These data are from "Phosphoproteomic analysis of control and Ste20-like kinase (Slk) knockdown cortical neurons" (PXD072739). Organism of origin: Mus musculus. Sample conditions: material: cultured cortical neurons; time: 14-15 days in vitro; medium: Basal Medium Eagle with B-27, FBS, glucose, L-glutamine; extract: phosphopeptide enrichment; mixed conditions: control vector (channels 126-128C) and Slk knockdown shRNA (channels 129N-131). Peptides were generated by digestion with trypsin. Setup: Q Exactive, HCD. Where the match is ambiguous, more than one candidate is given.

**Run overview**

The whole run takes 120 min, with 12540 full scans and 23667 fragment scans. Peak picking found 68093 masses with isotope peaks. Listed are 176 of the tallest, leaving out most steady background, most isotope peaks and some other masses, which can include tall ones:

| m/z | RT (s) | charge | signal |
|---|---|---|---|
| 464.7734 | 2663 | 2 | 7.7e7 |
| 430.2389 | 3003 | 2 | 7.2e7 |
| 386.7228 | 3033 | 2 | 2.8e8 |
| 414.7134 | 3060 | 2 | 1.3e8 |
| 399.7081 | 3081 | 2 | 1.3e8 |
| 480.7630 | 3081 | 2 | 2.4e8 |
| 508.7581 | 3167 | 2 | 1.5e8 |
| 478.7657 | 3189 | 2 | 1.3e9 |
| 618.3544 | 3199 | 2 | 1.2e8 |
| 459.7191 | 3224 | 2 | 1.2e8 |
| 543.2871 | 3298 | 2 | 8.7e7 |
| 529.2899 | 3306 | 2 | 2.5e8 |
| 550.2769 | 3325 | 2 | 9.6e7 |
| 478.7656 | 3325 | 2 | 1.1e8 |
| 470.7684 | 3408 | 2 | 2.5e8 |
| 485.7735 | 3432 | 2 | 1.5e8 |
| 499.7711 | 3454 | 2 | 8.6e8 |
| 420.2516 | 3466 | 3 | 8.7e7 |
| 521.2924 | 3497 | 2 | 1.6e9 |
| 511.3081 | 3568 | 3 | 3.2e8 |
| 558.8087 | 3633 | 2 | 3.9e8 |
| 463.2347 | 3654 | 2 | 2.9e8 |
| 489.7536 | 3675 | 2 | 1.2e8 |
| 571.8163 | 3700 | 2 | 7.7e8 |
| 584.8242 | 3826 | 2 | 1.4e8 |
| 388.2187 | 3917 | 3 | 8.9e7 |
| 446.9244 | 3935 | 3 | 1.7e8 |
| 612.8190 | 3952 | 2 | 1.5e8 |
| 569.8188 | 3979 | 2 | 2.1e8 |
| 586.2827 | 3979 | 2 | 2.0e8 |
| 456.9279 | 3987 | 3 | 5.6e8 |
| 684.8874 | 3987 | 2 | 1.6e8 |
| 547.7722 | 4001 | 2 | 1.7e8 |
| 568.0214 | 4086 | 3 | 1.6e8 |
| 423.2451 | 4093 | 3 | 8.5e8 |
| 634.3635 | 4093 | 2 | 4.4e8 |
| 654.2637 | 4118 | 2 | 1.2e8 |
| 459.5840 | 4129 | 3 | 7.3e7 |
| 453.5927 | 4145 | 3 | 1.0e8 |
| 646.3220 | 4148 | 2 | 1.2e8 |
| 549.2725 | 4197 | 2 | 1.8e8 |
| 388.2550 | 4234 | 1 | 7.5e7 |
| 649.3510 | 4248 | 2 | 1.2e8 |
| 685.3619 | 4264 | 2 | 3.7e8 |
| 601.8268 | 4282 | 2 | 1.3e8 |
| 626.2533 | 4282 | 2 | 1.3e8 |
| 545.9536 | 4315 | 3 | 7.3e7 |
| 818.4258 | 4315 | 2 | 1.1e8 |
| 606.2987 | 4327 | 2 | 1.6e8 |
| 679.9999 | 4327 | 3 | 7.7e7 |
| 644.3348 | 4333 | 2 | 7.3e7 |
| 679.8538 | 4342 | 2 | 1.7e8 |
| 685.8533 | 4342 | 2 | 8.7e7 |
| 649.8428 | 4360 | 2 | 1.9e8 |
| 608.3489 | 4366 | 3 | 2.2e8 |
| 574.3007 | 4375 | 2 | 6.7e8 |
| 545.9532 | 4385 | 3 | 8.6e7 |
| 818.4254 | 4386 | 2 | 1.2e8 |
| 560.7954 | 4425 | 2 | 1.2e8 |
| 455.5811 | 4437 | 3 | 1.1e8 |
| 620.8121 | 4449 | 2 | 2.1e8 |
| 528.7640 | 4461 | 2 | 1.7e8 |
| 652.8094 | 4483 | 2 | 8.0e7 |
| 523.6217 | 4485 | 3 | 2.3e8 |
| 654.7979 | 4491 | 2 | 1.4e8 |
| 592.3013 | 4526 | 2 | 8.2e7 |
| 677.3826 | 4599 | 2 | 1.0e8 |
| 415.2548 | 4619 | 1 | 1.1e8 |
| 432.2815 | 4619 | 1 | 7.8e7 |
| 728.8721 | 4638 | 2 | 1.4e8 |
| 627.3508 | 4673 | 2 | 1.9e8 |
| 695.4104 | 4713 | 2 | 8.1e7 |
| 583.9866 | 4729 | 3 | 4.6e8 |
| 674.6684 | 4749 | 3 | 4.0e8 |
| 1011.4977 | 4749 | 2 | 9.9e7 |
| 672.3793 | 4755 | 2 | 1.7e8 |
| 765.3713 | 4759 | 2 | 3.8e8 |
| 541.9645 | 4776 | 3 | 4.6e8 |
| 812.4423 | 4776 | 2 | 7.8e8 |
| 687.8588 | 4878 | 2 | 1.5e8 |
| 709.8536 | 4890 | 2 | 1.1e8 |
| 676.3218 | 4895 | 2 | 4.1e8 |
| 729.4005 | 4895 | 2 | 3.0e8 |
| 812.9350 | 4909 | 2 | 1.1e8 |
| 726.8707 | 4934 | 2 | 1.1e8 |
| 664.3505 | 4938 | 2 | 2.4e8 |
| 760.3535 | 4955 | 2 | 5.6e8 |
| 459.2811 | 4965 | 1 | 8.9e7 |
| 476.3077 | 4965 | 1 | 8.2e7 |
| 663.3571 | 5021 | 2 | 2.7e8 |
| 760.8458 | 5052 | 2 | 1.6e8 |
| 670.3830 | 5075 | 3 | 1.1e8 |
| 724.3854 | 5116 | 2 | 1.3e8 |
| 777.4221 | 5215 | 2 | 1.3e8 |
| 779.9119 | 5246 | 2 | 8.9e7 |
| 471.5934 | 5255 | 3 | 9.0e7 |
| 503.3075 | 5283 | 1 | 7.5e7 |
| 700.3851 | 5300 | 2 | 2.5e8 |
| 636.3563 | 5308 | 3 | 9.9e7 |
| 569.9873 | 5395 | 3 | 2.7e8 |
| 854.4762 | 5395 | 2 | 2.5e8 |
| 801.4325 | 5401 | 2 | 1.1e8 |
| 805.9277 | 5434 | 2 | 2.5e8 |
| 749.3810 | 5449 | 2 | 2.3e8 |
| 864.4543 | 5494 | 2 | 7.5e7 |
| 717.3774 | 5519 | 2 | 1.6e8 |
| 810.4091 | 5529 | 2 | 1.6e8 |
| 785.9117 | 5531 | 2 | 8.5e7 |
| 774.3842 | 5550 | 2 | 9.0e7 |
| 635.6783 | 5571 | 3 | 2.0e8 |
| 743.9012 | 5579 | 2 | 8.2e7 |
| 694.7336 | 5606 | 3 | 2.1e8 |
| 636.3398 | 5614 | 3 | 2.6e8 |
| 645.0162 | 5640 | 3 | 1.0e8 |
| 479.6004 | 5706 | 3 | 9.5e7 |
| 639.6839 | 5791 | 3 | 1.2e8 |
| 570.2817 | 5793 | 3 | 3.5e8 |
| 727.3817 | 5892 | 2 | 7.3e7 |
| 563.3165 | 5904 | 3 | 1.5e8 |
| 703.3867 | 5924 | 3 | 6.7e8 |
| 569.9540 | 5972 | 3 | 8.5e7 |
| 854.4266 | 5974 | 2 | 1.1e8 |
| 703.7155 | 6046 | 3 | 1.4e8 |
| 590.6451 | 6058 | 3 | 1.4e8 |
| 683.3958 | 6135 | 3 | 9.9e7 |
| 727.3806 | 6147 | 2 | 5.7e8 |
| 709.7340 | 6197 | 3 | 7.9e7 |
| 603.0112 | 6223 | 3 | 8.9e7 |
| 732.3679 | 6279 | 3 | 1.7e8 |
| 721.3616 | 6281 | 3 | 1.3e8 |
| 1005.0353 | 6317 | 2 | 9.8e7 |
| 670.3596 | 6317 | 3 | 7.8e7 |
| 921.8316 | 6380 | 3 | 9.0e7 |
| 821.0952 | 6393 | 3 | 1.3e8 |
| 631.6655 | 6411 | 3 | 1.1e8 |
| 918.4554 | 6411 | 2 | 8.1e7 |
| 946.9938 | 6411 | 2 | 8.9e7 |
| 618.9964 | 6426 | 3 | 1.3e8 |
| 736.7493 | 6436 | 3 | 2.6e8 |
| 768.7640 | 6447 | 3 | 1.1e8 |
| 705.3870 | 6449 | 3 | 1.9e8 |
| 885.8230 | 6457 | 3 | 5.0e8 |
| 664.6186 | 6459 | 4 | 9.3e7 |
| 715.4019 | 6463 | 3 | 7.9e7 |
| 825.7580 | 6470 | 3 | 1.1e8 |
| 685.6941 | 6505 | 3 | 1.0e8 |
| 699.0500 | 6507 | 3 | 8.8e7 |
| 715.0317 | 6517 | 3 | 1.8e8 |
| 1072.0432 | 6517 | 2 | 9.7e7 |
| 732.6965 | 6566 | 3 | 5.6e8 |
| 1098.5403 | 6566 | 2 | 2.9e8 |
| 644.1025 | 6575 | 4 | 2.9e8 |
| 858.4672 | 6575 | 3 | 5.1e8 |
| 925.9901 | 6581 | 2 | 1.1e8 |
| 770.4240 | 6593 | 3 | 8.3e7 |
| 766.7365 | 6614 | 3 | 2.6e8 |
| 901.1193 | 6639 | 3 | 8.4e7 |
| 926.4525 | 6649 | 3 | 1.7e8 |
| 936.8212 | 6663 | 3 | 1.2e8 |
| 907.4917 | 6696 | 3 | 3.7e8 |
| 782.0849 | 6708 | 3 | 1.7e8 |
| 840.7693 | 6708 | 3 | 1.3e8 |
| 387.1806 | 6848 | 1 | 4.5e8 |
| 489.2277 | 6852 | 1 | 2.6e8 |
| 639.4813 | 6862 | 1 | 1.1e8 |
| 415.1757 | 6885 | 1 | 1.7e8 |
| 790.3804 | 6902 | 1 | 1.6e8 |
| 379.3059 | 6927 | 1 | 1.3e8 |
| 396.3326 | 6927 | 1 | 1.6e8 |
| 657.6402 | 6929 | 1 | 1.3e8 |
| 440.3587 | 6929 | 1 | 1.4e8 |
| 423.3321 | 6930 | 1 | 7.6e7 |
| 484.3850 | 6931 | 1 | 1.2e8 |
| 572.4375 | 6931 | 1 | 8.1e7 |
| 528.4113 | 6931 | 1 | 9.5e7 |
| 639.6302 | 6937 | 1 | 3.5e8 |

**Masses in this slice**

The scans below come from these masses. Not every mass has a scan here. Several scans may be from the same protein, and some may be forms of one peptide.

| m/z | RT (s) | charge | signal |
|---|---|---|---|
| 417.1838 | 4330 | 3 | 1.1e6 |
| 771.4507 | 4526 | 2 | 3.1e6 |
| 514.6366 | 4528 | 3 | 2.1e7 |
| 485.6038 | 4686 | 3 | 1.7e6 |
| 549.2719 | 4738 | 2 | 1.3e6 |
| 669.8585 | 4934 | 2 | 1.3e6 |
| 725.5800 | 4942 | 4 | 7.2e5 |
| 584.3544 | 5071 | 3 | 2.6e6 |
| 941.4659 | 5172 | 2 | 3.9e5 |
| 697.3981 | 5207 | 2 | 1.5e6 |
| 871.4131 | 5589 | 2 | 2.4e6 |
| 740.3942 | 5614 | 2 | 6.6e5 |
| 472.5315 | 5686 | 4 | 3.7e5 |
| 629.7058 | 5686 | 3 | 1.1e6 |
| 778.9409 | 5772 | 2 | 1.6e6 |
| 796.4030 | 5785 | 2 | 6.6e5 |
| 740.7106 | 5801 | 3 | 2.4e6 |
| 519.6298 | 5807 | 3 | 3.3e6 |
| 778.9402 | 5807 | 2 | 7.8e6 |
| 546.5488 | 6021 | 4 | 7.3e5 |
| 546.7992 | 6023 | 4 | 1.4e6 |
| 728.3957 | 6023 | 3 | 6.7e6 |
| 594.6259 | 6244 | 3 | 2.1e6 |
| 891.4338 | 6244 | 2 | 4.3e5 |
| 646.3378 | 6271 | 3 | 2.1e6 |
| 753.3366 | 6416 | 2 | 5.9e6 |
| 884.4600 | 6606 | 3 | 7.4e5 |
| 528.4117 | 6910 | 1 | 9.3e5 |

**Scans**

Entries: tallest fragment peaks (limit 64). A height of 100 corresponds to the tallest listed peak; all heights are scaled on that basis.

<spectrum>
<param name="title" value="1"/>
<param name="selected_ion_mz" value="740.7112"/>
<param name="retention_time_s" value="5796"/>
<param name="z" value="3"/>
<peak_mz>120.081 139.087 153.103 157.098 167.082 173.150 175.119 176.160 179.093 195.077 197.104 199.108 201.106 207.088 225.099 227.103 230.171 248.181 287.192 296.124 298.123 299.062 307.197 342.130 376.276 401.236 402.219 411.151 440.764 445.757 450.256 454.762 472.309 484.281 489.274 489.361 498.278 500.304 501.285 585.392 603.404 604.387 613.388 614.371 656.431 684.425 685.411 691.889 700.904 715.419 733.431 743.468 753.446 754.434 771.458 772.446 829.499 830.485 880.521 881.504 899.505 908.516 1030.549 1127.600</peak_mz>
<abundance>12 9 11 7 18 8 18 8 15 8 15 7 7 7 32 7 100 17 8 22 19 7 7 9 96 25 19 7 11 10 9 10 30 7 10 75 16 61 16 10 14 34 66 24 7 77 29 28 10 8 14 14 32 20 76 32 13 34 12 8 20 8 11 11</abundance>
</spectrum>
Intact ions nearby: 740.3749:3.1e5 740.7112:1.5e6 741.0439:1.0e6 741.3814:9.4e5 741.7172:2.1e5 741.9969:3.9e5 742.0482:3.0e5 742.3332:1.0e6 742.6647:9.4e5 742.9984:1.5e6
Putative IDs:
- [+229.1629]-GNVLASHSPMS[+79.9663]PEN[+0.9840]IK[+229.1629], 0.90
Protein: Dedicator of cytokinesis protein 3 (Dock3, Q8CIQ7)
Annotated peaks:
197.104	internal SH-CO
199.108	internal PE-CO
207.088	internal SH-H2O
225.099	internal SH
227.103	internal PE
230.171	cleaved tag
287.192	b1
342.130	internal PEN[+0.9840]
376.276	y1
401.236	b2
445.757	b7-H2O(2+)
450.256	y6-H3PO4(2+)
454.762	b7(2+)
472.309	a3
489.274	b8-H2O(2+)
489.361	y2
498.278	b8(2+)
500.304	b3
585.392	a4
604.387	y3
613.388	b4
656.431	a5
684.425	b5
715.419	y4-H2O
733.431	y4
743.468	a6
753.446	b6-H2O
754.434	b6-NH3
771.458	b6
830.485	y5
880.521	a7
899.505	y6-H3PO4
908.516	b7
1030.549	y7-H3PO4
1127.600	y8-H3PO4

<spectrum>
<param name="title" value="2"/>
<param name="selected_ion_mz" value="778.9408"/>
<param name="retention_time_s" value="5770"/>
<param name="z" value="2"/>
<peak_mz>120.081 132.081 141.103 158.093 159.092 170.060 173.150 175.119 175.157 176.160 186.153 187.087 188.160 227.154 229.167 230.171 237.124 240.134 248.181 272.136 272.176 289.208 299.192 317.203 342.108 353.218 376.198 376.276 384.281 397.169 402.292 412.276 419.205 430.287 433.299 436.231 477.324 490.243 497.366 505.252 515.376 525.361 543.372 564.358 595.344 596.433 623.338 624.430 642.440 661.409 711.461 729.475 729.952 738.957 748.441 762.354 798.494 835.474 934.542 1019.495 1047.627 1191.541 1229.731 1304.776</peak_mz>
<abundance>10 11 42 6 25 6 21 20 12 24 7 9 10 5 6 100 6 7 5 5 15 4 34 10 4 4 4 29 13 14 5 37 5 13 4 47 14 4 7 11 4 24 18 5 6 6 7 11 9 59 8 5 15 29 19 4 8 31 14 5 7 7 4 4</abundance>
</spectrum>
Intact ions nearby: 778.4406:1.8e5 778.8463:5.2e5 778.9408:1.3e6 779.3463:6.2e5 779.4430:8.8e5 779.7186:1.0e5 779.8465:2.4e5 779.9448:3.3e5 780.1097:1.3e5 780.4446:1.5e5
Putative IDs:
- [+229.1629]-S[+79.9663]LLVSSPSTK[+229.1629], 0.99
Protein: Rho GTPase-activating protein 32 (Arhgap32, Q811P8)
Annotated peaks:
230.171	cleaved tag
376.276	y1
397.169	b1
412.276	b2-H3PO4
477.324	y2
525.361	b3-H3PO4
564.358	y3
595.344	a3
623.338	b3
624.430	b4-H3PO4
661.409	y4
711.461	b5-H3PO4
729.952	precursor-H3PO4(2+)
748.441	y5
798.494	b6-H3PO4
835.474	y6
934.542	y7
1047.627	y8

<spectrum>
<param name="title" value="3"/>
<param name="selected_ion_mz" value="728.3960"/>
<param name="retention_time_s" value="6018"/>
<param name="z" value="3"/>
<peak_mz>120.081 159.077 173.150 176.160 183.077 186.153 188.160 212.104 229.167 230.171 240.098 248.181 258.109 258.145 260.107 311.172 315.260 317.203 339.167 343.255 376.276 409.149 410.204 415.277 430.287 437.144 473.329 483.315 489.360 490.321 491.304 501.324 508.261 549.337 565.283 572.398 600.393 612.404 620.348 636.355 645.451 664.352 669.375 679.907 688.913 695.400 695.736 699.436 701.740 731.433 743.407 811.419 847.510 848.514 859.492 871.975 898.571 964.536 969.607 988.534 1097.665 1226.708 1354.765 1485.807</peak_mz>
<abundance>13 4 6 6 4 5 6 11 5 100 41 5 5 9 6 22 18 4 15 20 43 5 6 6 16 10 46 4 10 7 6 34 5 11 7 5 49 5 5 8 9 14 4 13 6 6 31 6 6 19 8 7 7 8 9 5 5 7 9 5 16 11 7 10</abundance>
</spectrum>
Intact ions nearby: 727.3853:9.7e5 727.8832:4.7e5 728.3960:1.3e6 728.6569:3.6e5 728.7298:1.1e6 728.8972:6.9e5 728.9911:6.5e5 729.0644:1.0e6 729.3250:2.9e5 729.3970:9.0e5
Putative IDs:
- [+229.1629]-ISAVMQEGAAS[+79.9663]LSRPK[+229.1629], 0.98
Protein: Rho GTPase-activating protein 32 (Arhgap32, Q811P8)
Annotated peaks:
159.077	internal SA
230.171	cleaved tag
240.098	internal QE-H2O
258.109	internal QE
258.145	internal SAV
260.107	internal MQ
315.260	a1
343.255	b1
376.276	y1
415.277	y5(2+)
430.287	b2
473.329	y2
483.315	b3-H2O
501.324	b3
549.337	y9-H3PO4(2+)
572.398	a4
600.393	b4
612.404	y3-NH3
695.736	precursor-H3PO4(3+)
699.436	y4-NH3
731.433	b5
743.407	y12-H3PO4(2+)
859.492	b6
871.975	y15-H3PO4(2+)
898.571	y6-H3PO4
969.607	y7-H3PO4
988.534	b7
1097.665	y9-H3PO4
1226.708	y10-H3PO4
1354.765	y11-H3PO4
1485.807	y12-H3PO4

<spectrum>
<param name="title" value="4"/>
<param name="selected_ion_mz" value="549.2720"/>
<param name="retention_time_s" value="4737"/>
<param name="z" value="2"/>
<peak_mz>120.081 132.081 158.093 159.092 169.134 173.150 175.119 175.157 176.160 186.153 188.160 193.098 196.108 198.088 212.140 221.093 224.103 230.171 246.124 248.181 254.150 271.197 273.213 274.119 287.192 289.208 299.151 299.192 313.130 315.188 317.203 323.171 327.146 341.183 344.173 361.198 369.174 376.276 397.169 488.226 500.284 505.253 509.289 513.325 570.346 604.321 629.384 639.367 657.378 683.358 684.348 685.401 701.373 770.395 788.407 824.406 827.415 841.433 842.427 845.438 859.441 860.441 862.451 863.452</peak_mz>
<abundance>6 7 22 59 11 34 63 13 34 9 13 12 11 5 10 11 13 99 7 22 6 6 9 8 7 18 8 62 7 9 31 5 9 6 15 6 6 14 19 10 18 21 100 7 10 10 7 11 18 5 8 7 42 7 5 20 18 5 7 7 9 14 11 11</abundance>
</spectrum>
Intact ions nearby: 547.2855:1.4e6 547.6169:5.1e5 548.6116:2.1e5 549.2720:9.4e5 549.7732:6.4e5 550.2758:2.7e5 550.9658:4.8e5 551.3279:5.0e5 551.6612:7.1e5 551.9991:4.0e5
Putative IDs:
- [+229.1629]-S[+79.9663]PVGSWR, 0.99
Protein: Rho GTPase-activating protein 32 (Arhgap32, Q811P8)
Annotated peaks:
158.093	y1-NH3
159.092	imm W
175.119	y1
230.171	cleaved tag
254.150	internal PVG
341.183	internal PVGS
344.173	y2-NH3
361.198	y2
369.174	a1
397.169	b1
488.226	y4-NH3
500.284	precursor-H3PO4(2+)
505.253	y4
604.321	y5
639.367	b5-H3PO4
683.358	y6-H2O
684.348	y6-NH3
701.373	y6

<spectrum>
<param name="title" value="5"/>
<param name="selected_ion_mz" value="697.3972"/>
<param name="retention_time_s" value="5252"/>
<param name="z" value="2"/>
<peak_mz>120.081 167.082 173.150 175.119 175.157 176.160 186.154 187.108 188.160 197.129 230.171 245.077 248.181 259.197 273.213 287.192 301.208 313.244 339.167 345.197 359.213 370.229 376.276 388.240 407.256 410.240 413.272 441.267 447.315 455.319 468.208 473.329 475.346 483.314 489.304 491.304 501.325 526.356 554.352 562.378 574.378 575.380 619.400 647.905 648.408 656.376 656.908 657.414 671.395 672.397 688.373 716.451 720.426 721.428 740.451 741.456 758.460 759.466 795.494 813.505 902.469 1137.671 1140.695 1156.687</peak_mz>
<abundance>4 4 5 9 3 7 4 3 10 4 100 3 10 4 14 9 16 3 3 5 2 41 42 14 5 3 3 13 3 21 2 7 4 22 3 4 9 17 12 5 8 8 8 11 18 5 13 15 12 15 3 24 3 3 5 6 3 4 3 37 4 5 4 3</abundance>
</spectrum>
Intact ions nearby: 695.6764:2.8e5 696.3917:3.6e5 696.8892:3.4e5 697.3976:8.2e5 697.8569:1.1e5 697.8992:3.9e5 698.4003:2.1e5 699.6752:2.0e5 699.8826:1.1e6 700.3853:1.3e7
Putative IDs:
- [+229.1629]-AS[+79.9663]LPPGSVK[+229.1629], 0.99
Protein: Dedicator of cytokinesis protein 3 (Dock3, Q8CIQ7)
Annotated peaks:
230.171	cleaved tag
273.213	a1
301.208	b1
339.167	internal PPGS
370.229	b2-H3PO4
376.276	y1
407.256	y6(2+)
468.208	b2
475.346	y2
483.314	b3-H3PO4
562.378	y3
619.400	y4
648.408	precursor-H3PO4(2+)
716.451	y5
795.494	y6-H2O
813.505	y6

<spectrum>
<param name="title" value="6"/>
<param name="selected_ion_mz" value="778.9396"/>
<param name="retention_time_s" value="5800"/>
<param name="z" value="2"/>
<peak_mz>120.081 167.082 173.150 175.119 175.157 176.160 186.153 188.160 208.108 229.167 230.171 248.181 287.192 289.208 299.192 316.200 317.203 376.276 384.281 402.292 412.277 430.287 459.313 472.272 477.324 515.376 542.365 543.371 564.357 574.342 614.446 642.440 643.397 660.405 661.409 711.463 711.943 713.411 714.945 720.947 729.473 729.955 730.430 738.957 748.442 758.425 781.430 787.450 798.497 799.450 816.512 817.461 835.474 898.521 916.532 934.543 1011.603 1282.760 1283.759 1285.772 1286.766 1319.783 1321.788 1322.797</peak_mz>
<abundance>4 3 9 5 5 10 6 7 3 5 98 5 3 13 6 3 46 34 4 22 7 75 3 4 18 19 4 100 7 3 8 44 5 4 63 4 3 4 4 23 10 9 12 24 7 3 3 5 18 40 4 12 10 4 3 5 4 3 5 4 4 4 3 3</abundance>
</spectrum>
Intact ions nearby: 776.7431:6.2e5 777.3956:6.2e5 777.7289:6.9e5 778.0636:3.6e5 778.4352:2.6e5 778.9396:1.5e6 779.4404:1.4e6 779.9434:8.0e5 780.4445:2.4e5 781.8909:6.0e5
The same precursor as scan 2 and at about the same time. A modification may sit on another residue here, which would move the fragments between the two sites. Shared peaks include that scan's y1, y2, y3 and y4.
Putative IDs:
- [+229.1629]-SLLVSS[+79.9663]PSTK[+229.1629], 0.95
Protein: Rho GTPase-activating protein 32 (Arhgap32, Q811P8)
Annotated peaks:
230.171	cleaved tag
289.208	a1
317.203	b1
376.276	y1
402.292	a2
412.277	b2-H2O
430.287	b2
459.313	y2-H2O
477.324	y2
515.376	a3
543.371	b3
564.357	y3
614.446	a4
642.440	b4
643.397	y4-H2O
661.409	y4
711.463	b5-H2O
729.473	b5
729.955	precursor-H3PO4(2+)
730.430	y5-H3PO4
798.497	b6-H3PO4
817.461	y6-H3PO4
916.532	y7-H3PO4

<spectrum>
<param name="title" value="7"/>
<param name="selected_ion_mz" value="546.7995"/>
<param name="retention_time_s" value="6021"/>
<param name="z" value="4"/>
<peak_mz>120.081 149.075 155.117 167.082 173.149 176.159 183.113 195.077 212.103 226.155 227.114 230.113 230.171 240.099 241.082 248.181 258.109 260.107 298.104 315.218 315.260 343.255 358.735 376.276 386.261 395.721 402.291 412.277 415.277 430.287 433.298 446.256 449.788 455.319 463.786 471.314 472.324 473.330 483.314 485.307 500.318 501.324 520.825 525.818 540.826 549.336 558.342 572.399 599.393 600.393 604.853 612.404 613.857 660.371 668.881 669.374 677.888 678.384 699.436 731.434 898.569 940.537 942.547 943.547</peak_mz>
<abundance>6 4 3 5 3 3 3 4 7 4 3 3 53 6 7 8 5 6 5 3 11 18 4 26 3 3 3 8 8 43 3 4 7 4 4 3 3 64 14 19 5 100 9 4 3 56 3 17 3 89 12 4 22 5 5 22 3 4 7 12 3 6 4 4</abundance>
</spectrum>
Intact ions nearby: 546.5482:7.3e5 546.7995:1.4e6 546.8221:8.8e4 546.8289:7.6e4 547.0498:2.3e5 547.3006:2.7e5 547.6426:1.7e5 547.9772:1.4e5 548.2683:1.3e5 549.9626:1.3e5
Putative IDs:
- [+229.1629]-ISAVMQEGAAS[+79.9663]LSRPK[+229.1629] via the M+1 peak, 0.99
Protein: Rho GTPase-activating protein 32 (Arhgap32, Q811P8)
Annotated peaks:
230.113	internal QE-CO
230.171	cleaved tag
240.099	internal QE-H2O
258.109	internal QE
260.107	internal MQ
315.218	y3(2+)
315.260	a1
343.255	b1
358.735	y4(2+)
376.276	y1
402.291	a2
412.277	b2-H2O
415.277	y5(2+)
430.287	b2
449.788	y6-H3PO4(2+)
455.319	y2-H2O
473.330	y2
483.314	b3-H2O
485.307	y7-H3PO4(2+)
501.324	b3
520.825	y8-H3PO4(2+)
549.336	y9-H3PO4(2+)
572.399	a4
600.393	b4
612.404	y3-NH3
613.857	y10-H3PO4(2+)
677.888	y11-H3PO4(2+)
678.384	y11-H3PO4(2+) 13C
699.436	y4-NH3
731.434	b5
898.569	y6-H3PO4

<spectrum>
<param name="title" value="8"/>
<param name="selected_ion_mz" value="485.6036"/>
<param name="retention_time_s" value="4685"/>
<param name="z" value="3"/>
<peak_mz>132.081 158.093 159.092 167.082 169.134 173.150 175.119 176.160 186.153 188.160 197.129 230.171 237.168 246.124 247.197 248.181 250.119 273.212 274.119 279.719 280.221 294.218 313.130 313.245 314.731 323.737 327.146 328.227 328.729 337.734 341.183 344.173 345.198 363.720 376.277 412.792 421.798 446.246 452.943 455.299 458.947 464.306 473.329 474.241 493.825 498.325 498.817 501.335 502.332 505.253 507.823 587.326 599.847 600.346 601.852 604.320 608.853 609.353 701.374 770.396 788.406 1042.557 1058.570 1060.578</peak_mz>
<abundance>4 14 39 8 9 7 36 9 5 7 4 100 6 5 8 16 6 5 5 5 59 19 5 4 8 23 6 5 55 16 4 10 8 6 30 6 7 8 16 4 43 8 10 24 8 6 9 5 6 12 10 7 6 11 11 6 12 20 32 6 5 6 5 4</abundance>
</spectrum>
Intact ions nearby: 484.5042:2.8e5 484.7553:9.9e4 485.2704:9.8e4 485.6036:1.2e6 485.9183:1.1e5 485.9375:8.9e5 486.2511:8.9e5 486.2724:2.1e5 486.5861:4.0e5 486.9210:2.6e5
Relative to scan 4, the neutral mass is about 357.26 Da heavier. Shared peaks include that scan's y1, y4, y5 and y6.
Putative IDs:
- [+229.1629]-K[+229.1629]S[+79.9663]PVGSWR, 0.99
Protein: Rho GTPase-activating protein 32 (Arhgap32, Q811P8)
Annotated peaks:
158.093	y1-NH3
159.092	imm W
175.119	y1
230.171	cleaved tag
294.218	b1(2+)
328.729	b2-H3PO4(2+)
341.183	internal PVGS
344.173	y2-NH3
452.943	precursor-H3PO4(3+)
455.299	b5-H3PO4(2+)
498.817	b6-H3PO4(2+)
505.253	y4
604.320	y5
701.374	y6
770.396	y7-H3PO4

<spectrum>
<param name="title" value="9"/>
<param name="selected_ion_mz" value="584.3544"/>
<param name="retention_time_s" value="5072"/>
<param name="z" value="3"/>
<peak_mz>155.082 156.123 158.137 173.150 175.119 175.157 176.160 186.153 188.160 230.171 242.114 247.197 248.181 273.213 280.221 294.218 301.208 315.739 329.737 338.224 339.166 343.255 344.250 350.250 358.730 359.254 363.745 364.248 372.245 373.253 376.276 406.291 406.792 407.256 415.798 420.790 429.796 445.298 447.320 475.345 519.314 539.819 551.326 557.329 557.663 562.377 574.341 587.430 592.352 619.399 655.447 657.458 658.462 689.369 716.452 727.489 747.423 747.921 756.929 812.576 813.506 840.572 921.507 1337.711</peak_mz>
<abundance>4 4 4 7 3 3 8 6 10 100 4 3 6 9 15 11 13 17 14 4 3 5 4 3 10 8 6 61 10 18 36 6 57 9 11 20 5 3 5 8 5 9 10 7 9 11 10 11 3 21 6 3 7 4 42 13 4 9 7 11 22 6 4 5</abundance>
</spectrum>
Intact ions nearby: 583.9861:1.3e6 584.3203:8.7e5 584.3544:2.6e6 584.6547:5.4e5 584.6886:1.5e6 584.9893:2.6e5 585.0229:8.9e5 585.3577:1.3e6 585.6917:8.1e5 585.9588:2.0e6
Compared with scan 5, this peptide measures about 357.26 Da heavier. The peaks in common include that scan's y1, y2, y3, y4, y5, y6 and y6(2+). Moved by the same mass: scan 5's b1 to 658.462 (b2 here).
Putative IDs:
- [+229.1629]-K[+229.1629]AS[+79.9663]LPPGSVK[+229.1629], 0.99
Protein: Dedicator of cytokinesis protein 3 (Dock3, Q8CIQ7)
Annotated peaks:
155.082	internal PG
230.171	cleaved tag
242.114	internal PGS
294.218	b1(2+)
329.737	b2(2+)
339.166	internal PPGS
358.730	y5(2+)
359.254	y1-NH3
364.248	b3-H3PO4(2+)
376.276	y1
407.256	y6(2+)
420.790	b4-H3PO4(2+)
475.345	y2
562.377	y3
587.430	b1
619.399	y4
658.462	b2
716.452	y5
727.489	b3-H3PO4
813.506	y6
840.572	b4-H3PO4

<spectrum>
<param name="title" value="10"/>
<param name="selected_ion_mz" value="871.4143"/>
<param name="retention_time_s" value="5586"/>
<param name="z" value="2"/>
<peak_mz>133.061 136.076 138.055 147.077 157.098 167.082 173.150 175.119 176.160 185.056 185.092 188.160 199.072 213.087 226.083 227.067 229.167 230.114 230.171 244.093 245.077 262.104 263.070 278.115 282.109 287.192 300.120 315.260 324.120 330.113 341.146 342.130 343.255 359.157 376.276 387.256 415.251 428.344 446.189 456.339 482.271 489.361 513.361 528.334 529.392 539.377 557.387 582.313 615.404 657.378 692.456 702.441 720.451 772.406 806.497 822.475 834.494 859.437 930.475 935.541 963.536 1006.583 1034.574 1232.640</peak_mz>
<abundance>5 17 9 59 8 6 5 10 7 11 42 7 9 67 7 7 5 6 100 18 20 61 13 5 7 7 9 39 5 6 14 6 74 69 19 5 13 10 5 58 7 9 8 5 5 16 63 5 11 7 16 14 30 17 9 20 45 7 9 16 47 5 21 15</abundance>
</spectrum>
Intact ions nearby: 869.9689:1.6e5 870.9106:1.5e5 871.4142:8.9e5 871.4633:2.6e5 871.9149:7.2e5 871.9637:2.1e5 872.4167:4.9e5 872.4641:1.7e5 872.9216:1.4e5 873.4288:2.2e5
Putative IDs:
- [+229.1629]-IITYNEAM[+15.9949]DSPDQ, 0.99
Protein: FMR1-interacting protein NUFIP2 (Nufip2, Q5F2E7)
Annotated peaks:
136.076	imm Y
147.077	y1
157.098	internal SP-CO
167.082	internal SP-H2O
185.092	internal SP
213.087	internal PD
230.171	cleaved tag
244.093	y2-H2O
245.077	y2-NH3
262.104	y2
263.070	internal M[+15.9949]D
278.115	internal YN
282.109	internal DSP-H2O
300.120	internal DSP
315.260	a1
341.146	y3-H2O
342.130	y3-NH3
343.255	b1
359.157	y3
428.344	a2
446.189	y4
456.339	b2
529.392	a3
539.377	b3-H2O
557.387	b3
692.456	a4
702.441	b4-H2O
720.451	b4
806.497	a5
834.494	b5
935.541	a6
963.536	b6
1006.583	a7
1034.574	b7
1232.640	b9-CH4SO

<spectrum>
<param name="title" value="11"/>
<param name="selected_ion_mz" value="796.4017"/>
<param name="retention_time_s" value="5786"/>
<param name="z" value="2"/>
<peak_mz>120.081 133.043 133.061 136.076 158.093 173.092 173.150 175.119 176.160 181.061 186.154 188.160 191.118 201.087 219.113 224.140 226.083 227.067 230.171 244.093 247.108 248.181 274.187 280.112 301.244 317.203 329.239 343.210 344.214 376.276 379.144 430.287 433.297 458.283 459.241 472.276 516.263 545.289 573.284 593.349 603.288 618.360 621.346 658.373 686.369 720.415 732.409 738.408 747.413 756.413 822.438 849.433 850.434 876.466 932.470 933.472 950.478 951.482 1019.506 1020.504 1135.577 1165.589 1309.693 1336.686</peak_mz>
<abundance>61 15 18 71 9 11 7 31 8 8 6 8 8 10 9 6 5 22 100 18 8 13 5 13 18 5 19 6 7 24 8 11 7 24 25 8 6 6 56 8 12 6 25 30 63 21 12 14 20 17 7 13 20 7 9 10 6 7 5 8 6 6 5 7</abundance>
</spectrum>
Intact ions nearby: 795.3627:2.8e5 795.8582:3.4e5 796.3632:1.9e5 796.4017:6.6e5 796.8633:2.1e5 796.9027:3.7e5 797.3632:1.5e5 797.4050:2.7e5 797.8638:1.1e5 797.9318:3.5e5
Putative IDs:
- [+229.1629]-VEYVSS[+79.9663]LGSSVR, 0.55
- [+229.1629]-VEYVS[+79.9663]SLGSSVR, 0.30
- [+229.1629]-VEYVSSLGSS[+79.9663]VR, 0.10
These differ only in where the modification sits.
Protein: Rho GTPase-activating protein 32 (Arhgap32, Q811P8)
Annotated peaks (top candidate):
136.076	imm Y
158.093	y1-NH3
175.119	y1
230.171	cleaved tag
274.187	y2
301.244	a1
329.239	b1
343.210	y3-H2O
430.287	a2
458.283	b2
593.349	a3
618.360	y6
621.346	b3
720.415	b4
747.413	precursor-H3PO4(2+)
876.466	b6-H3PO4
1165.589	y11-H3PO4

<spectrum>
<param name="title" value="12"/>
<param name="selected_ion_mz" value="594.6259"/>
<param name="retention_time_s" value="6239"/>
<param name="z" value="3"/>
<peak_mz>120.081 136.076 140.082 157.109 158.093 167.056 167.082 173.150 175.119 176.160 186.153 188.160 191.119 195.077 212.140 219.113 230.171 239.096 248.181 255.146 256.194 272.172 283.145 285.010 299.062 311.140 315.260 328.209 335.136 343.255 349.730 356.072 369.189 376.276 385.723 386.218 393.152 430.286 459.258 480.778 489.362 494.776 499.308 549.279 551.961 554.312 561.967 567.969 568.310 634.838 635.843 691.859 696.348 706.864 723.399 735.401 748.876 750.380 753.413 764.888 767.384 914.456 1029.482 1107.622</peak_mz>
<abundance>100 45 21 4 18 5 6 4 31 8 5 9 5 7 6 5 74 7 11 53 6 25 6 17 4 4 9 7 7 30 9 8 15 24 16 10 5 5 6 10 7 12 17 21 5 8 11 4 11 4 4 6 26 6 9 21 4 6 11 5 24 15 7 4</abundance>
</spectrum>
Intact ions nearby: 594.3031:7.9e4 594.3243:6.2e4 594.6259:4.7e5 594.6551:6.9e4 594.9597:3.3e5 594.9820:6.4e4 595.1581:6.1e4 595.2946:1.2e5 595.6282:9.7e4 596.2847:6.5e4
Putative IDs:
- [+229.1629]-LSS[+79.9663]RDFAFYNPR, 0.95
- [+229.1629]-LS[+79.9663]SRDFAFYNPR, 0.05
These differ only in where the modification sits.
Protein: Rho GTPase-activating protein 32 (Arhgap32, Q811P8)
Annotated peaks (top candidate):
120.081	imm F
136.076	imm Y
157.109	y1-H2O
158.093	y1-NH3
175.119	y1
191.119	internal FA-CO
219.113	internal FA
230.171	cleaved tag
255.146	y2-NH3
272.172	y2
283.145	internal FY-CO
311.140	internal FY
315.260	a1
328.209	b4-H3PO4(2+)
343.255	b1
369.189	y3-NH3
385.723	b5-H3PO4(2+)
386.218	y3
430.286	b2
459.258	b6-H3PO4(2+)
494.776	b7-H3PO4(2+)
499.308	b3-H3PO4
549.279	y4
561.967	precursor-H3PO4(3+)
568.310	b8-H3PO4(2+)
696.348	y5
706.864	b10-H3PO4(2+)
767.384	y6
914.456	y7
1029.482	y8

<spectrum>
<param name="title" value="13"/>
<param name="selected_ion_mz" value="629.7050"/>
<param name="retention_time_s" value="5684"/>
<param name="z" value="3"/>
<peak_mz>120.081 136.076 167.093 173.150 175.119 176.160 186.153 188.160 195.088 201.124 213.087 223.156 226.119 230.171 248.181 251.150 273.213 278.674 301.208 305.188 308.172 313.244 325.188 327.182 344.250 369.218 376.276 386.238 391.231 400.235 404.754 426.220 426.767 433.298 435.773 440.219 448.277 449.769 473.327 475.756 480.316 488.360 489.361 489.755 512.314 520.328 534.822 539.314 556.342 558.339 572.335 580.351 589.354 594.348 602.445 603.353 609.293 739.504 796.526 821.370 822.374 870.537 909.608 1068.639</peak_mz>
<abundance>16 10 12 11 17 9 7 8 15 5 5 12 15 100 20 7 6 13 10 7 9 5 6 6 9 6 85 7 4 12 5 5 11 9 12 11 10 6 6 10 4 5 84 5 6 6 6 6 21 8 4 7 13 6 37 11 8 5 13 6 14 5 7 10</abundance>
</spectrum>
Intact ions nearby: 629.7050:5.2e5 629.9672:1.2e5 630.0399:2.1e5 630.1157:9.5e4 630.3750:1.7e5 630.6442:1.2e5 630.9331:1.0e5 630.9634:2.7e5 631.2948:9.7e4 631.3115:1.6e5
Putative IDs:
- [+229.1629]-RTS[+79.9663]PQVLGHILK[+229.1629], 0.85
- [+229.1629]-RT[+79.9663]SPQVLGHILK[+229.1629], 0.10
These differ only in where the modification sits.
Protein: FMR1-interacting protein NUFIP2 (Nufip2, Q5F2E7)
Annotated peaks (top candidate):
230.171	cleaved tag
278.674	b3-H3PO4(2+)
308.172	internal LGH
325.188	internal PQV
376.276	y1
391.231	b5-H3PO4(2+)
440.219	b5(2+)
489.361	y2
489.755	b6(2+)
556.342	b3-H3PO4
594.348	b9-H3PO4(2+)
602.445	y3
739.504	y4
796.526	y5
909.608	y6

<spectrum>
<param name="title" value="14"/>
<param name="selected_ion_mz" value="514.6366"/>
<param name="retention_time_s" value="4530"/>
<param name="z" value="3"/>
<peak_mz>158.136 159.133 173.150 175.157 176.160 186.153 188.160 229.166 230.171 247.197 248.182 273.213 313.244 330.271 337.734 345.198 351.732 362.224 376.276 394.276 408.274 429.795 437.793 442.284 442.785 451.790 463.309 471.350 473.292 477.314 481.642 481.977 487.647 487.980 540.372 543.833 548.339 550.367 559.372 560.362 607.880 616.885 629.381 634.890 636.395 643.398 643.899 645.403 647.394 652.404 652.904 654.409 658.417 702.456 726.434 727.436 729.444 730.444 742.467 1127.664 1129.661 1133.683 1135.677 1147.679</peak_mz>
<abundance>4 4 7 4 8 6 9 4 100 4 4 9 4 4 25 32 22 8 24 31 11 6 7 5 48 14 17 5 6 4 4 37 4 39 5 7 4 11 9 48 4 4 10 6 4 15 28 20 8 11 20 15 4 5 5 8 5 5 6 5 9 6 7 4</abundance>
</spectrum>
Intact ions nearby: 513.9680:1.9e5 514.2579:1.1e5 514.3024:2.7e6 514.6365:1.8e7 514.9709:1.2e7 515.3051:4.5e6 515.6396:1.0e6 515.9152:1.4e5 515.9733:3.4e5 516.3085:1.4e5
Putative IDs:
- [+229.1629]-DK[+229.1629]LS[+79.9663]PSK[+229.1629], 0.98
Protein: Rho GTPase-activating protein 32 (Arhgap32, Q811P8)
Annotated peaks:
230.171	cleaved tag
345.198	b1
351.732	b2(2+)
376.276	y1
408.274	b3(2+)
442.785	b4-H3PO4(2+)
463.309	y2
481.977	precursor-H3PO4(3+)
550.367	y6-H3PO4(2+)
560.362	y3
629.381	y4-H3PO4
702.456	b2
742.467	y5-H3PO4

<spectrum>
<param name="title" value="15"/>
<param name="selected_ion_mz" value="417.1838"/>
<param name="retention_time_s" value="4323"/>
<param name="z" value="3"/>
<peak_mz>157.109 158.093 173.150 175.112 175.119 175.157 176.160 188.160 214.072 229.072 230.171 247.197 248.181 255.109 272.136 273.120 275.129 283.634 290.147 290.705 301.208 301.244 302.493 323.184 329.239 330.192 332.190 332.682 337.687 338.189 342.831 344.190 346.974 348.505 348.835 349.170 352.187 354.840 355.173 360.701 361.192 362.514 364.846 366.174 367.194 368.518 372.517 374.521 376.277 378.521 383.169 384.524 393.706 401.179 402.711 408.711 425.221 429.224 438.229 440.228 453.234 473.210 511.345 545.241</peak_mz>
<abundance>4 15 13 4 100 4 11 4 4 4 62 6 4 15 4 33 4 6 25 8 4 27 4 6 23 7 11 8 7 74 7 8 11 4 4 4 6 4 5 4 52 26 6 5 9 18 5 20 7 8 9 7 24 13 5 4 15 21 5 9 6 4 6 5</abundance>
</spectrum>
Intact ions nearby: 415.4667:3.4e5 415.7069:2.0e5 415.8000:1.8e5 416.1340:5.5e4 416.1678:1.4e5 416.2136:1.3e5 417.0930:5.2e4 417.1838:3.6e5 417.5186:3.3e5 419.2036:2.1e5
Putative IDs: no reliable match

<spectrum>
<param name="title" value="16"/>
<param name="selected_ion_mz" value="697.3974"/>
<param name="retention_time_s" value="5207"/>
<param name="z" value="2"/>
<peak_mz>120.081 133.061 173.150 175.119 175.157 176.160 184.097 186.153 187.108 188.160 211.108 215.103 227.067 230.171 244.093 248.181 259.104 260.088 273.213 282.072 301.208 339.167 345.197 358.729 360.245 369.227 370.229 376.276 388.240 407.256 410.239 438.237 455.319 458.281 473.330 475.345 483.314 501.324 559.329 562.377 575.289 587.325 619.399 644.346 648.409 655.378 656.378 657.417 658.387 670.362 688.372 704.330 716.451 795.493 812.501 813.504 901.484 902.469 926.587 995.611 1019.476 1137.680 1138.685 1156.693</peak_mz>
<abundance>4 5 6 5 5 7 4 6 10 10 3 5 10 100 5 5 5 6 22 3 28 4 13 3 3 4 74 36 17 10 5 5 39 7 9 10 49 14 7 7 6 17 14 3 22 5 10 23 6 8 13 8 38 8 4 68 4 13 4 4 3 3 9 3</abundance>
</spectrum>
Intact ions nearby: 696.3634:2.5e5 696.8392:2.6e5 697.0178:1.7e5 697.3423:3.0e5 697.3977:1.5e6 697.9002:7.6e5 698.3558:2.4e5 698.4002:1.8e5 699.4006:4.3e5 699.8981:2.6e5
The same precursor as scan 5. Recurring here: scan 5's b1, y1, y2, y3, y4, y5, y6 and y6(2+).
Putative IDs:
- [+229.1629]-AS[+79.9663]LPPGSVK[+229.1629], 0.99
Protein: Dedicator of cytokinesis protein 3 (Dock3, Q8CIQ7)
Annotated peaks:
187.108	internal SV
230.171	cleaved tag
273.213	a1
301.208	b1
339.167	internal PPGS
358.729	y5(2+)
370.229	b2-H3PO4
376.276	y1
407.256	y6(2+)
438.237	internal PPGSV
475.345	y2
483.314	b3-H3PO4
562.377	y3
619.399	y4
648.409	precursor-H3PO4(2+)
716.451	y5
795.493	y6-H2O
813.504	y6
926.587	y7
995.611	y8-H3PO4

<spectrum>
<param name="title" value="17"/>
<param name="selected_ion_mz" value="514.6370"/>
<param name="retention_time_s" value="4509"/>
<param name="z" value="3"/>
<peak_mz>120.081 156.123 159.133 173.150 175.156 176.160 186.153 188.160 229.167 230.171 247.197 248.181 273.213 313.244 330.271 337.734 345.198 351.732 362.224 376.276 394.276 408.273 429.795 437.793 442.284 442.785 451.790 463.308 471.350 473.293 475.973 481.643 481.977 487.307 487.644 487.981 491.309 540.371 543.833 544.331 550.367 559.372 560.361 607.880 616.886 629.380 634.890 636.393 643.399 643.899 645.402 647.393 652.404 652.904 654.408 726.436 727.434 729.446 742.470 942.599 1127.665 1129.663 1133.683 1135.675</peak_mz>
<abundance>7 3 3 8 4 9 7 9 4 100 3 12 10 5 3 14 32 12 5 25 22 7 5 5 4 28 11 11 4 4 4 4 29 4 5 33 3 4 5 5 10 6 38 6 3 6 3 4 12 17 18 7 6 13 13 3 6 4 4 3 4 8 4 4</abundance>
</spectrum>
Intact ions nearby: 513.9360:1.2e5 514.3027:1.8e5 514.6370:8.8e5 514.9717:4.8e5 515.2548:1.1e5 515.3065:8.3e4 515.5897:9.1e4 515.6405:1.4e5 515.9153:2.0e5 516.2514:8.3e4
Same precursor as scan 14 and at about the same time. Recurring here: that scan's b1, b2(2+), b3(2+), y1, y2 and y3.
Putative IDs:
- [+229.1629]-DK[+229.1629]LS[+79.9663]PSK[+229.1629], 0.99
Protein: Rho GTPase-activating protein 32 (Arhgap32, Q811P8)
Annotated peaks:
230.171	cleaved tag
345.198	b1
351.732	b2(2+)
376.276	y1
408.273	b3(2+)
442.785	b4-H3PO4(2+)
463.308	y2
481.977	precursor-H3PO4(3+)
491.309	b5-H3PO4(2+)
550.367	y6-H3PO4(2+)
560.361	y3
629.380	y4-H3PO4
742.470	y5-H3PO4

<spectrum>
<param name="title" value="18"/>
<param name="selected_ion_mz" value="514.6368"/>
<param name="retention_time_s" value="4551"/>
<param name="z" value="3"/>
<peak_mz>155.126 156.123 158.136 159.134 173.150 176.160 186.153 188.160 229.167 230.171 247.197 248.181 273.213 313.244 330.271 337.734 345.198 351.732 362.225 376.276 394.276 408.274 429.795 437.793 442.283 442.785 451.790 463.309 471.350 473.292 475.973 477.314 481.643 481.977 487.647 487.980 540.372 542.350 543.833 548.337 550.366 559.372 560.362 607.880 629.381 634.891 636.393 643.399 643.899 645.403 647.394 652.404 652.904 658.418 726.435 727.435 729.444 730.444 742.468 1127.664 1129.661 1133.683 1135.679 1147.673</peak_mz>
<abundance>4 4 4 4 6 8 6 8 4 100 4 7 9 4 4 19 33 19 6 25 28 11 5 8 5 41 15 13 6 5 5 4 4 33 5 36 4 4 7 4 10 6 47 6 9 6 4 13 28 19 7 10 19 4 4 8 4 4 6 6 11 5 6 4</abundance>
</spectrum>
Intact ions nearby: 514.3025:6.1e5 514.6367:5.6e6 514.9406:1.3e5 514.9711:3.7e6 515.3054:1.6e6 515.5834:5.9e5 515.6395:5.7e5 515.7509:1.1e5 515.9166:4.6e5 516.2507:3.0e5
The same precursor as scan 14 and at about the same time. The peaks in common include scan 14's b1, b2(2+), b3(2+), y1, y2 and y3.
Putative IDs:
- [+229.1629]-DK[+229.1629]LS[+79.9663]PSK[+229.1629], 0.99
Protein: Rho GTPase-activating protein 32 (Arhgap32, Q811P8)
Annotated peaks:
230.171	cleaved tag
345.198	b1
351.732	b2(2+)
376.276	y1
408.274	b3(2+)
442.785	b4-H3PO4(2+)
463.309	y2
481.977	precursor-H3PO4(3+)
542.350	y3-H2O
550.366	y6-H3PO4(2+)
560.362	y3
629.381	y4-H3PO4
742.468	y5-H3PO4

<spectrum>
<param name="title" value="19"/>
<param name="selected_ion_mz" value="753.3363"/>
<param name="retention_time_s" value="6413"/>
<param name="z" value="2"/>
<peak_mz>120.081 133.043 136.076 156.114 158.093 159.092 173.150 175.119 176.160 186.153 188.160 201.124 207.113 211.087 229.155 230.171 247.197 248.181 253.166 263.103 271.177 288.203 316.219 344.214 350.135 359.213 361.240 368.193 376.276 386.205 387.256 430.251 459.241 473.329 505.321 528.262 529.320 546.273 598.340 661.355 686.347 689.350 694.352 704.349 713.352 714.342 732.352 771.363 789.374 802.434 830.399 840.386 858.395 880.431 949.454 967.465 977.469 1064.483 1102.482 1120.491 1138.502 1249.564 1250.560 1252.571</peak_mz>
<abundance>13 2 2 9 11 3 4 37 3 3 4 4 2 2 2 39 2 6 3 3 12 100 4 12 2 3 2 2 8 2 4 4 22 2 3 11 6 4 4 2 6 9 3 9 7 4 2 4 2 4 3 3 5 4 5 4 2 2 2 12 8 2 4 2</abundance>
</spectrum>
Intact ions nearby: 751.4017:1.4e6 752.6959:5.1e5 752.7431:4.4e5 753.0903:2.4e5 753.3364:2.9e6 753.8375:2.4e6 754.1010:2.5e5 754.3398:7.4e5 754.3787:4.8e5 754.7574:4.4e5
Putative IDs:
- [+229.1629]-NDS[+79.9663]WGSFDLR, 0.65
- [+229.1629]-NDSWGS[+79.9663]FDLR, 0.35
These differ only in where the modification sits.
Protein: FMR1-interacting protein NUFIP2 (Nufip2, Q5F2E7)
Annotated peaks (top candidate):
120.081	imm F
158.093	y1-NH3
159.092	imm W
175.119	y1
230.171	cleaved tag
263.103	internal FD
271.177	y2-NH3
288.203	y2
316.219	a1
344.214	b1
350.135	internal SFD
386.205	y3-NH3
459.241	b2
528.262	b3-H3PO4
694.352	y6
704.349	precursor-H3PO4(2+)
714.342	b4-H3PO4
771.363	b5-H3PO4
858.395	b6-H3PO4
880.431	y7
949.454	y8-H3PO4
1064.483	y9-H3PO4
1120.491	b8-H3PO4

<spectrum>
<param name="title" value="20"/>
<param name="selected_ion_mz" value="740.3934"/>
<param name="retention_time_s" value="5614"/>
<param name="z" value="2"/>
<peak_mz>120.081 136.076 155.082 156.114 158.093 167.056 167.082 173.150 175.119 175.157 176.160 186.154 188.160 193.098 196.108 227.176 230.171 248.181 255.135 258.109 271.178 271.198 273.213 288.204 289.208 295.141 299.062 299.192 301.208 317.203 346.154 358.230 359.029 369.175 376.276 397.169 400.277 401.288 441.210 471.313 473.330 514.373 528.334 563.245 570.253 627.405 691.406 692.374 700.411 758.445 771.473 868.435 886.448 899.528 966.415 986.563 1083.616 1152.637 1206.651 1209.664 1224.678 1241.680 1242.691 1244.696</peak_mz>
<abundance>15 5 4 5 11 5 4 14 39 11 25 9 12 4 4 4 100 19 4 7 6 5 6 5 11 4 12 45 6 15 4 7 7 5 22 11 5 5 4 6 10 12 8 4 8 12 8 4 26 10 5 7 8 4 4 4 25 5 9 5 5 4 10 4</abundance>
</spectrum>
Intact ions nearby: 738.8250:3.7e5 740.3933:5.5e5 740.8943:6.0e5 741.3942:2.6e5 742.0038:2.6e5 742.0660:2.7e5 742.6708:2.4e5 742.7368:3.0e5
Putative IDs:
- [+229.1629]-S[+79.9663]PSQQEILLR, 0.99
Protein: Diacylglycerol lipase-alpha (Dagla, Q6WQJ1)
Annotated peaks:
158.093	y1-NH3
175.119	y1
230.171	cleaved tag
271.178	y2-NH3
288.204	y2
369.175	a1
397.169	b1
401.288	y3
441.210	internal PSQQ
514.373	y4
563.245	b3-H2O
570.253	internal PSQQE
691.406	precursor-H3PO4(2+)
771.473	y6
868.435	b6-H3PO4
899.528	y7
966.415	b6
986.563	y8
1083.616	y9

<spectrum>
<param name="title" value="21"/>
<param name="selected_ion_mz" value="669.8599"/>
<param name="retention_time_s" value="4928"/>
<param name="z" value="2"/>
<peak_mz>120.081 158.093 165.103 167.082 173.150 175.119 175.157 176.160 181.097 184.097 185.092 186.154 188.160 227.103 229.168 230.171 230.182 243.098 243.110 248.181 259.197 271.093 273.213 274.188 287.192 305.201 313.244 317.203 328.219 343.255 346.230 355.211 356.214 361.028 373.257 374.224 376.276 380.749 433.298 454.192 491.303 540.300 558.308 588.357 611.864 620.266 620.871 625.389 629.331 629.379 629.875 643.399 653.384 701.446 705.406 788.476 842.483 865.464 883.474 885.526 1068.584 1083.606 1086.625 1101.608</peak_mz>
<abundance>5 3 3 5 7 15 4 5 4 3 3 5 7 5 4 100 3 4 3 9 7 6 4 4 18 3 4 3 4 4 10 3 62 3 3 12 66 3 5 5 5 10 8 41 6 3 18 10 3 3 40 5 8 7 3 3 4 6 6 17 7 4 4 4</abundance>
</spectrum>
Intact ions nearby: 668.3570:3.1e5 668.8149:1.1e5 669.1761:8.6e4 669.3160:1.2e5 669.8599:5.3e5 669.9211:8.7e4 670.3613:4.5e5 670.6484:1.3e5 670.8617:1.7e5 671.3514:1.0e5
Putative IDs:
- [+229.1629]-GS[+79.9663]PSLPDK[+229.1629], 0.99
Protein: Dedicator of cytokinesis protein 3 (Dock3, Q8CIQ7)
Annotated peaks:
167.082	internal PS-H2O
185.092	internal PS
230.171	cleaved tag
259.197	a1
287.192	b1
356.214	b2-H3PO4
376.276	y1
454.192	b2
491.303	y2
540.300	b4-H3PO4
588.357	y3
620.266	b4-H2O
620.871	precursor-H3PO4(2+)
653.384	b5-H3PO4
701.446	y4
788.476	y5
865.464	b7-H3PO4
885.526	y6

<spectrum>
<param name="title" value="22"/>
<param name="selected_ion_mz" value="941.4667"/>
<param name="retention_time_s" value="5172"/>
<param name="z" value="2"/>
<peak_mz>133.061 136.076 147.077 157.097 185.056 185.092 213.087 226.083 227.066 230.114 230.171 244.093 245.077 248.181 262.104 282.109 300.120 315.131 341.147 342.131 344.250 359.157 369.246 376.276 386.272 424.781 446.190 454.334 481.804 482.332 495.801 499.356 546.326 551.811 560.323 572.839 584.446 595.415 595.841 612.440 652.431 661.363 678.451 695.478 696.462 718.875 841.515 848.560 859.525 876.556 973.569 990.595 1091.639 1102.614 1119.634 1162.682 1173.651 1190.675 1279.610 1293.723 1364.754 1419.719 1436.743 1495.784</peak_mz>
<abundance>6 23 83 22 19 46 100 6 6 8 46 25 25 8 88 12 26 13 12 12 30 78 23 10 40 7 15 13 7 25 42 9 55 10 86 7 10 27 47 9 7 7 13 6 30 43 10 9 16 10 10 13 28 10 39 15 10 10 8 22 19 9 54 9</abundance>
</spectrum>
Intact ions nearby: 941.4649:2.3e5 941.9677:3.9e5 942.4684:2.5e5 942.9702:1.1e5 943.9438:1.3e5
Compared with scan 10, the neutral mass is about 140.10 Da heavier. The peaks in common include scan 10's y1, y2, y3 and y4.
Putative IDs:
- [+229.1629]-RIITYNEAMDSPDQ, 0.99
Protein: FMR1-interacting protein NUFIP2 (Nufip2, Q5F2E7)
Annotated peaks:
136.076	imm Y
147.077	y1
157.097	internal SP-CO
185.092	internal SP
213.087	internal PD
230.171	cleaved tag
244.093	y2-H2O
245.077	y2-NH3
262.104	y2
282.109	internal DSP-H2O
300.120	internal DSP
315.131	internal NEA
341.147	y3-H2O
342.131	y3-NH3
359.157	y3
386.272	b1
446.190	y4
482.332	b2-NH3
499.356	b2
551.811	b7-NH3(2+)
560.323	b7(2+)
584.446	a3
595.415	b3-NH3
595.841	b8(2+)
612.440	b3
661.363	b9(2+)
695.478	b4-H2O
696.462	b4-NH3
718.875	b10(2+)
848.560	a5
859.525	b5-NH3
876.556	b5
973.569	b6-NH3
990.595	b6
1091.639	a7
1102.614	b7-NH3
1119.634	b7
1162.682	a8
1173.651	b8-NH3
1190.675	b8
1419.719	b10-NH3
1436.743	b10

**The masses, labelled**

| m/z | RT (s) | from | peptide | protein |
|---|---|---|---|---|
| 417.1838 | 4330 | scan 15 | not assigned | - |
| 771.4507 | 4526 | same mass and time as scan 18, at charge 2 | [+229.1629]-DK[+229.1629]LS[+79.9663]PSK[+229.1629] | Arhgap32 |
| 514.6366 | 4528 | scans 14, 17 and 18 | [+229.1629]-DK[+229.1629]LS[+79.9663]PSK[+229.1629] | Arhgap32 |
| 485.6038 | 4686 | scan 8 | [+229.1629]-K[+229.1629]S[+79.9663]PVGSWR | Arhgap32 |
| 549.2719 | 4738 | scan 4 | [+229.1629]-S[+79.9663]PVGSWR | Arhgap32 |
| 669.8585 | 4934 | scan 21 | [+229.1629]-GS[+79.9663]PSLPDK[+229.1629] | Dock3 |
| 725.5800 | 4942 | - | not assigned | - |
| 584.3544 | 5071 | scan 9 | [+229.1629]-K[+229.1629]AS[+79.9663]LPPGSVK[+229.1629] | Dock3 |
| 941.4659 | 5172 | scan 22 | [+229.1629]-RIITYNEAMDSPDQ | Nufip2 |
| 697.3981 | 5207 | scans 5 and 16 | [+229.1629]-AS[+79.9663]LPPGSVK[+229.1629] | Dock3 |
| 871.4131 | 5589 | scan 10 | [+229.1629]-IITYNEAM[+15.9949]DSPDQ | Nufip2 |
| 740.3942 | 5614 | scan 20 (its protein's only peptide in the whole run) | [+229.1629]-S[+79.9663]PSQQEILLR | Dagla (rests on one peptide) |
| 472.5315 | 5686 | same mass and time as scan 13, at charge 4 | [+229.1629]-RTS[+79.9663]PQVLGHILK[+229.1629] (site uncertain) | Nufip2 |
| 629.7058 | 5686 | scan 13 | [+229.1629]-RTS[+79.9663]PQVLGHILK[+229.1629] (site uncertain) | Nufip2 |
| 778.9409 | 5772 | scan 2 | [+229.1629]-S[+79.9663]LLVSSPSTK[+229.1629] | Arhgap32 |
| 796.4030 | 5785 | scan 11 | [+229.1629]-VEYVSS[+79.9663]LGSSVR (site uncertain) | Arhgap32 |
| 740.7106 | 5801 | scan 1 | [+229.1629]-GNVLASHSPMS[+79.9663]PEN[+0.9840]IK[+229.1629] | Dock3 |
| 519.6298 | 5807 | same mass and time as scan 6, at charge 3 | [+229.1629]-SLLVSS[+79.9663]PSTK[+229.1629] | Arhgap32 |
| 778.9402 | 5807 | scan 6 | [+229.1629]-SLLVSS[+79.9663]PSTK[+229.1629] | Arhgap32 |
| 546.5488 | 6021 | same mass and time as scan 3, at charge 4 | [+229.1629]-ISAVMQEGAAS[+79.9663]LSRPK[+229.1629] | Arhgap32 |
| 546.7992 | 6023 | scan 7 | [+229.1629]-ISAVMQEGAAS[+79.9663]LSRPK[+229.1629] via the M+1 peak | Arhgap32 |
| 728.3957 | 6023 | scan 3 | [+229.1629]-ISAVMQEGAAS[+79.9663]LSRPK[+229.1629] | Arhgap32 |
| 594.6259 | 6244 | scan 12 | [+229.1629]-LSS[+79.9663]RDFAFYNPR (site uncertain) | Arhgap32 |
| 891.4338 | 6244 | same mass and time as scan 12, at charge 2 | [+229.1629]-LSS[+79.9663]RDFAFYNPR (site uncertain) | Arhgap32 |
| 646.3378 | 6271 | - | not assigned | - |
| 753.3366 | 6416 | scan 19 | [+229.1629]-NDS[+79.9663]WGSFDLR (site uncertain) | Nufip2 |
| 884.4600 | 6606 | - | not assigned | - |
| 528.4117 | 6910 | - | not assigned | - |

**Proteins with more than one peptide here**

- Scans 1, 5, 9, 16 and 21: 4 peptides of Dedicator of cytokinesis protein 3 (Dock3, Q8CIQ7). These scans cover residues 1645-1660, 1762-1769 and 2003-2012 of its 2027 residues.
- Scans 2, 3, 4, 6, 7, 8, 11, 12, 14, 17 and 18: 7 peptides of Rho GTPase-activating protein 32 (Arhgap32, Q811P8). These scans cover residues 571-596, 654-661, 827-833, 1558-1569 and 1687-1698 of its 2089 residues.
- Scans 10, 13, 19 and 22: 4 peptides of FMR1-interacting protein NUFIP2 (Nufip2, Q5F2E7). These scans cover residues 568-579, 647-656 and 679-692 of its 692 residues.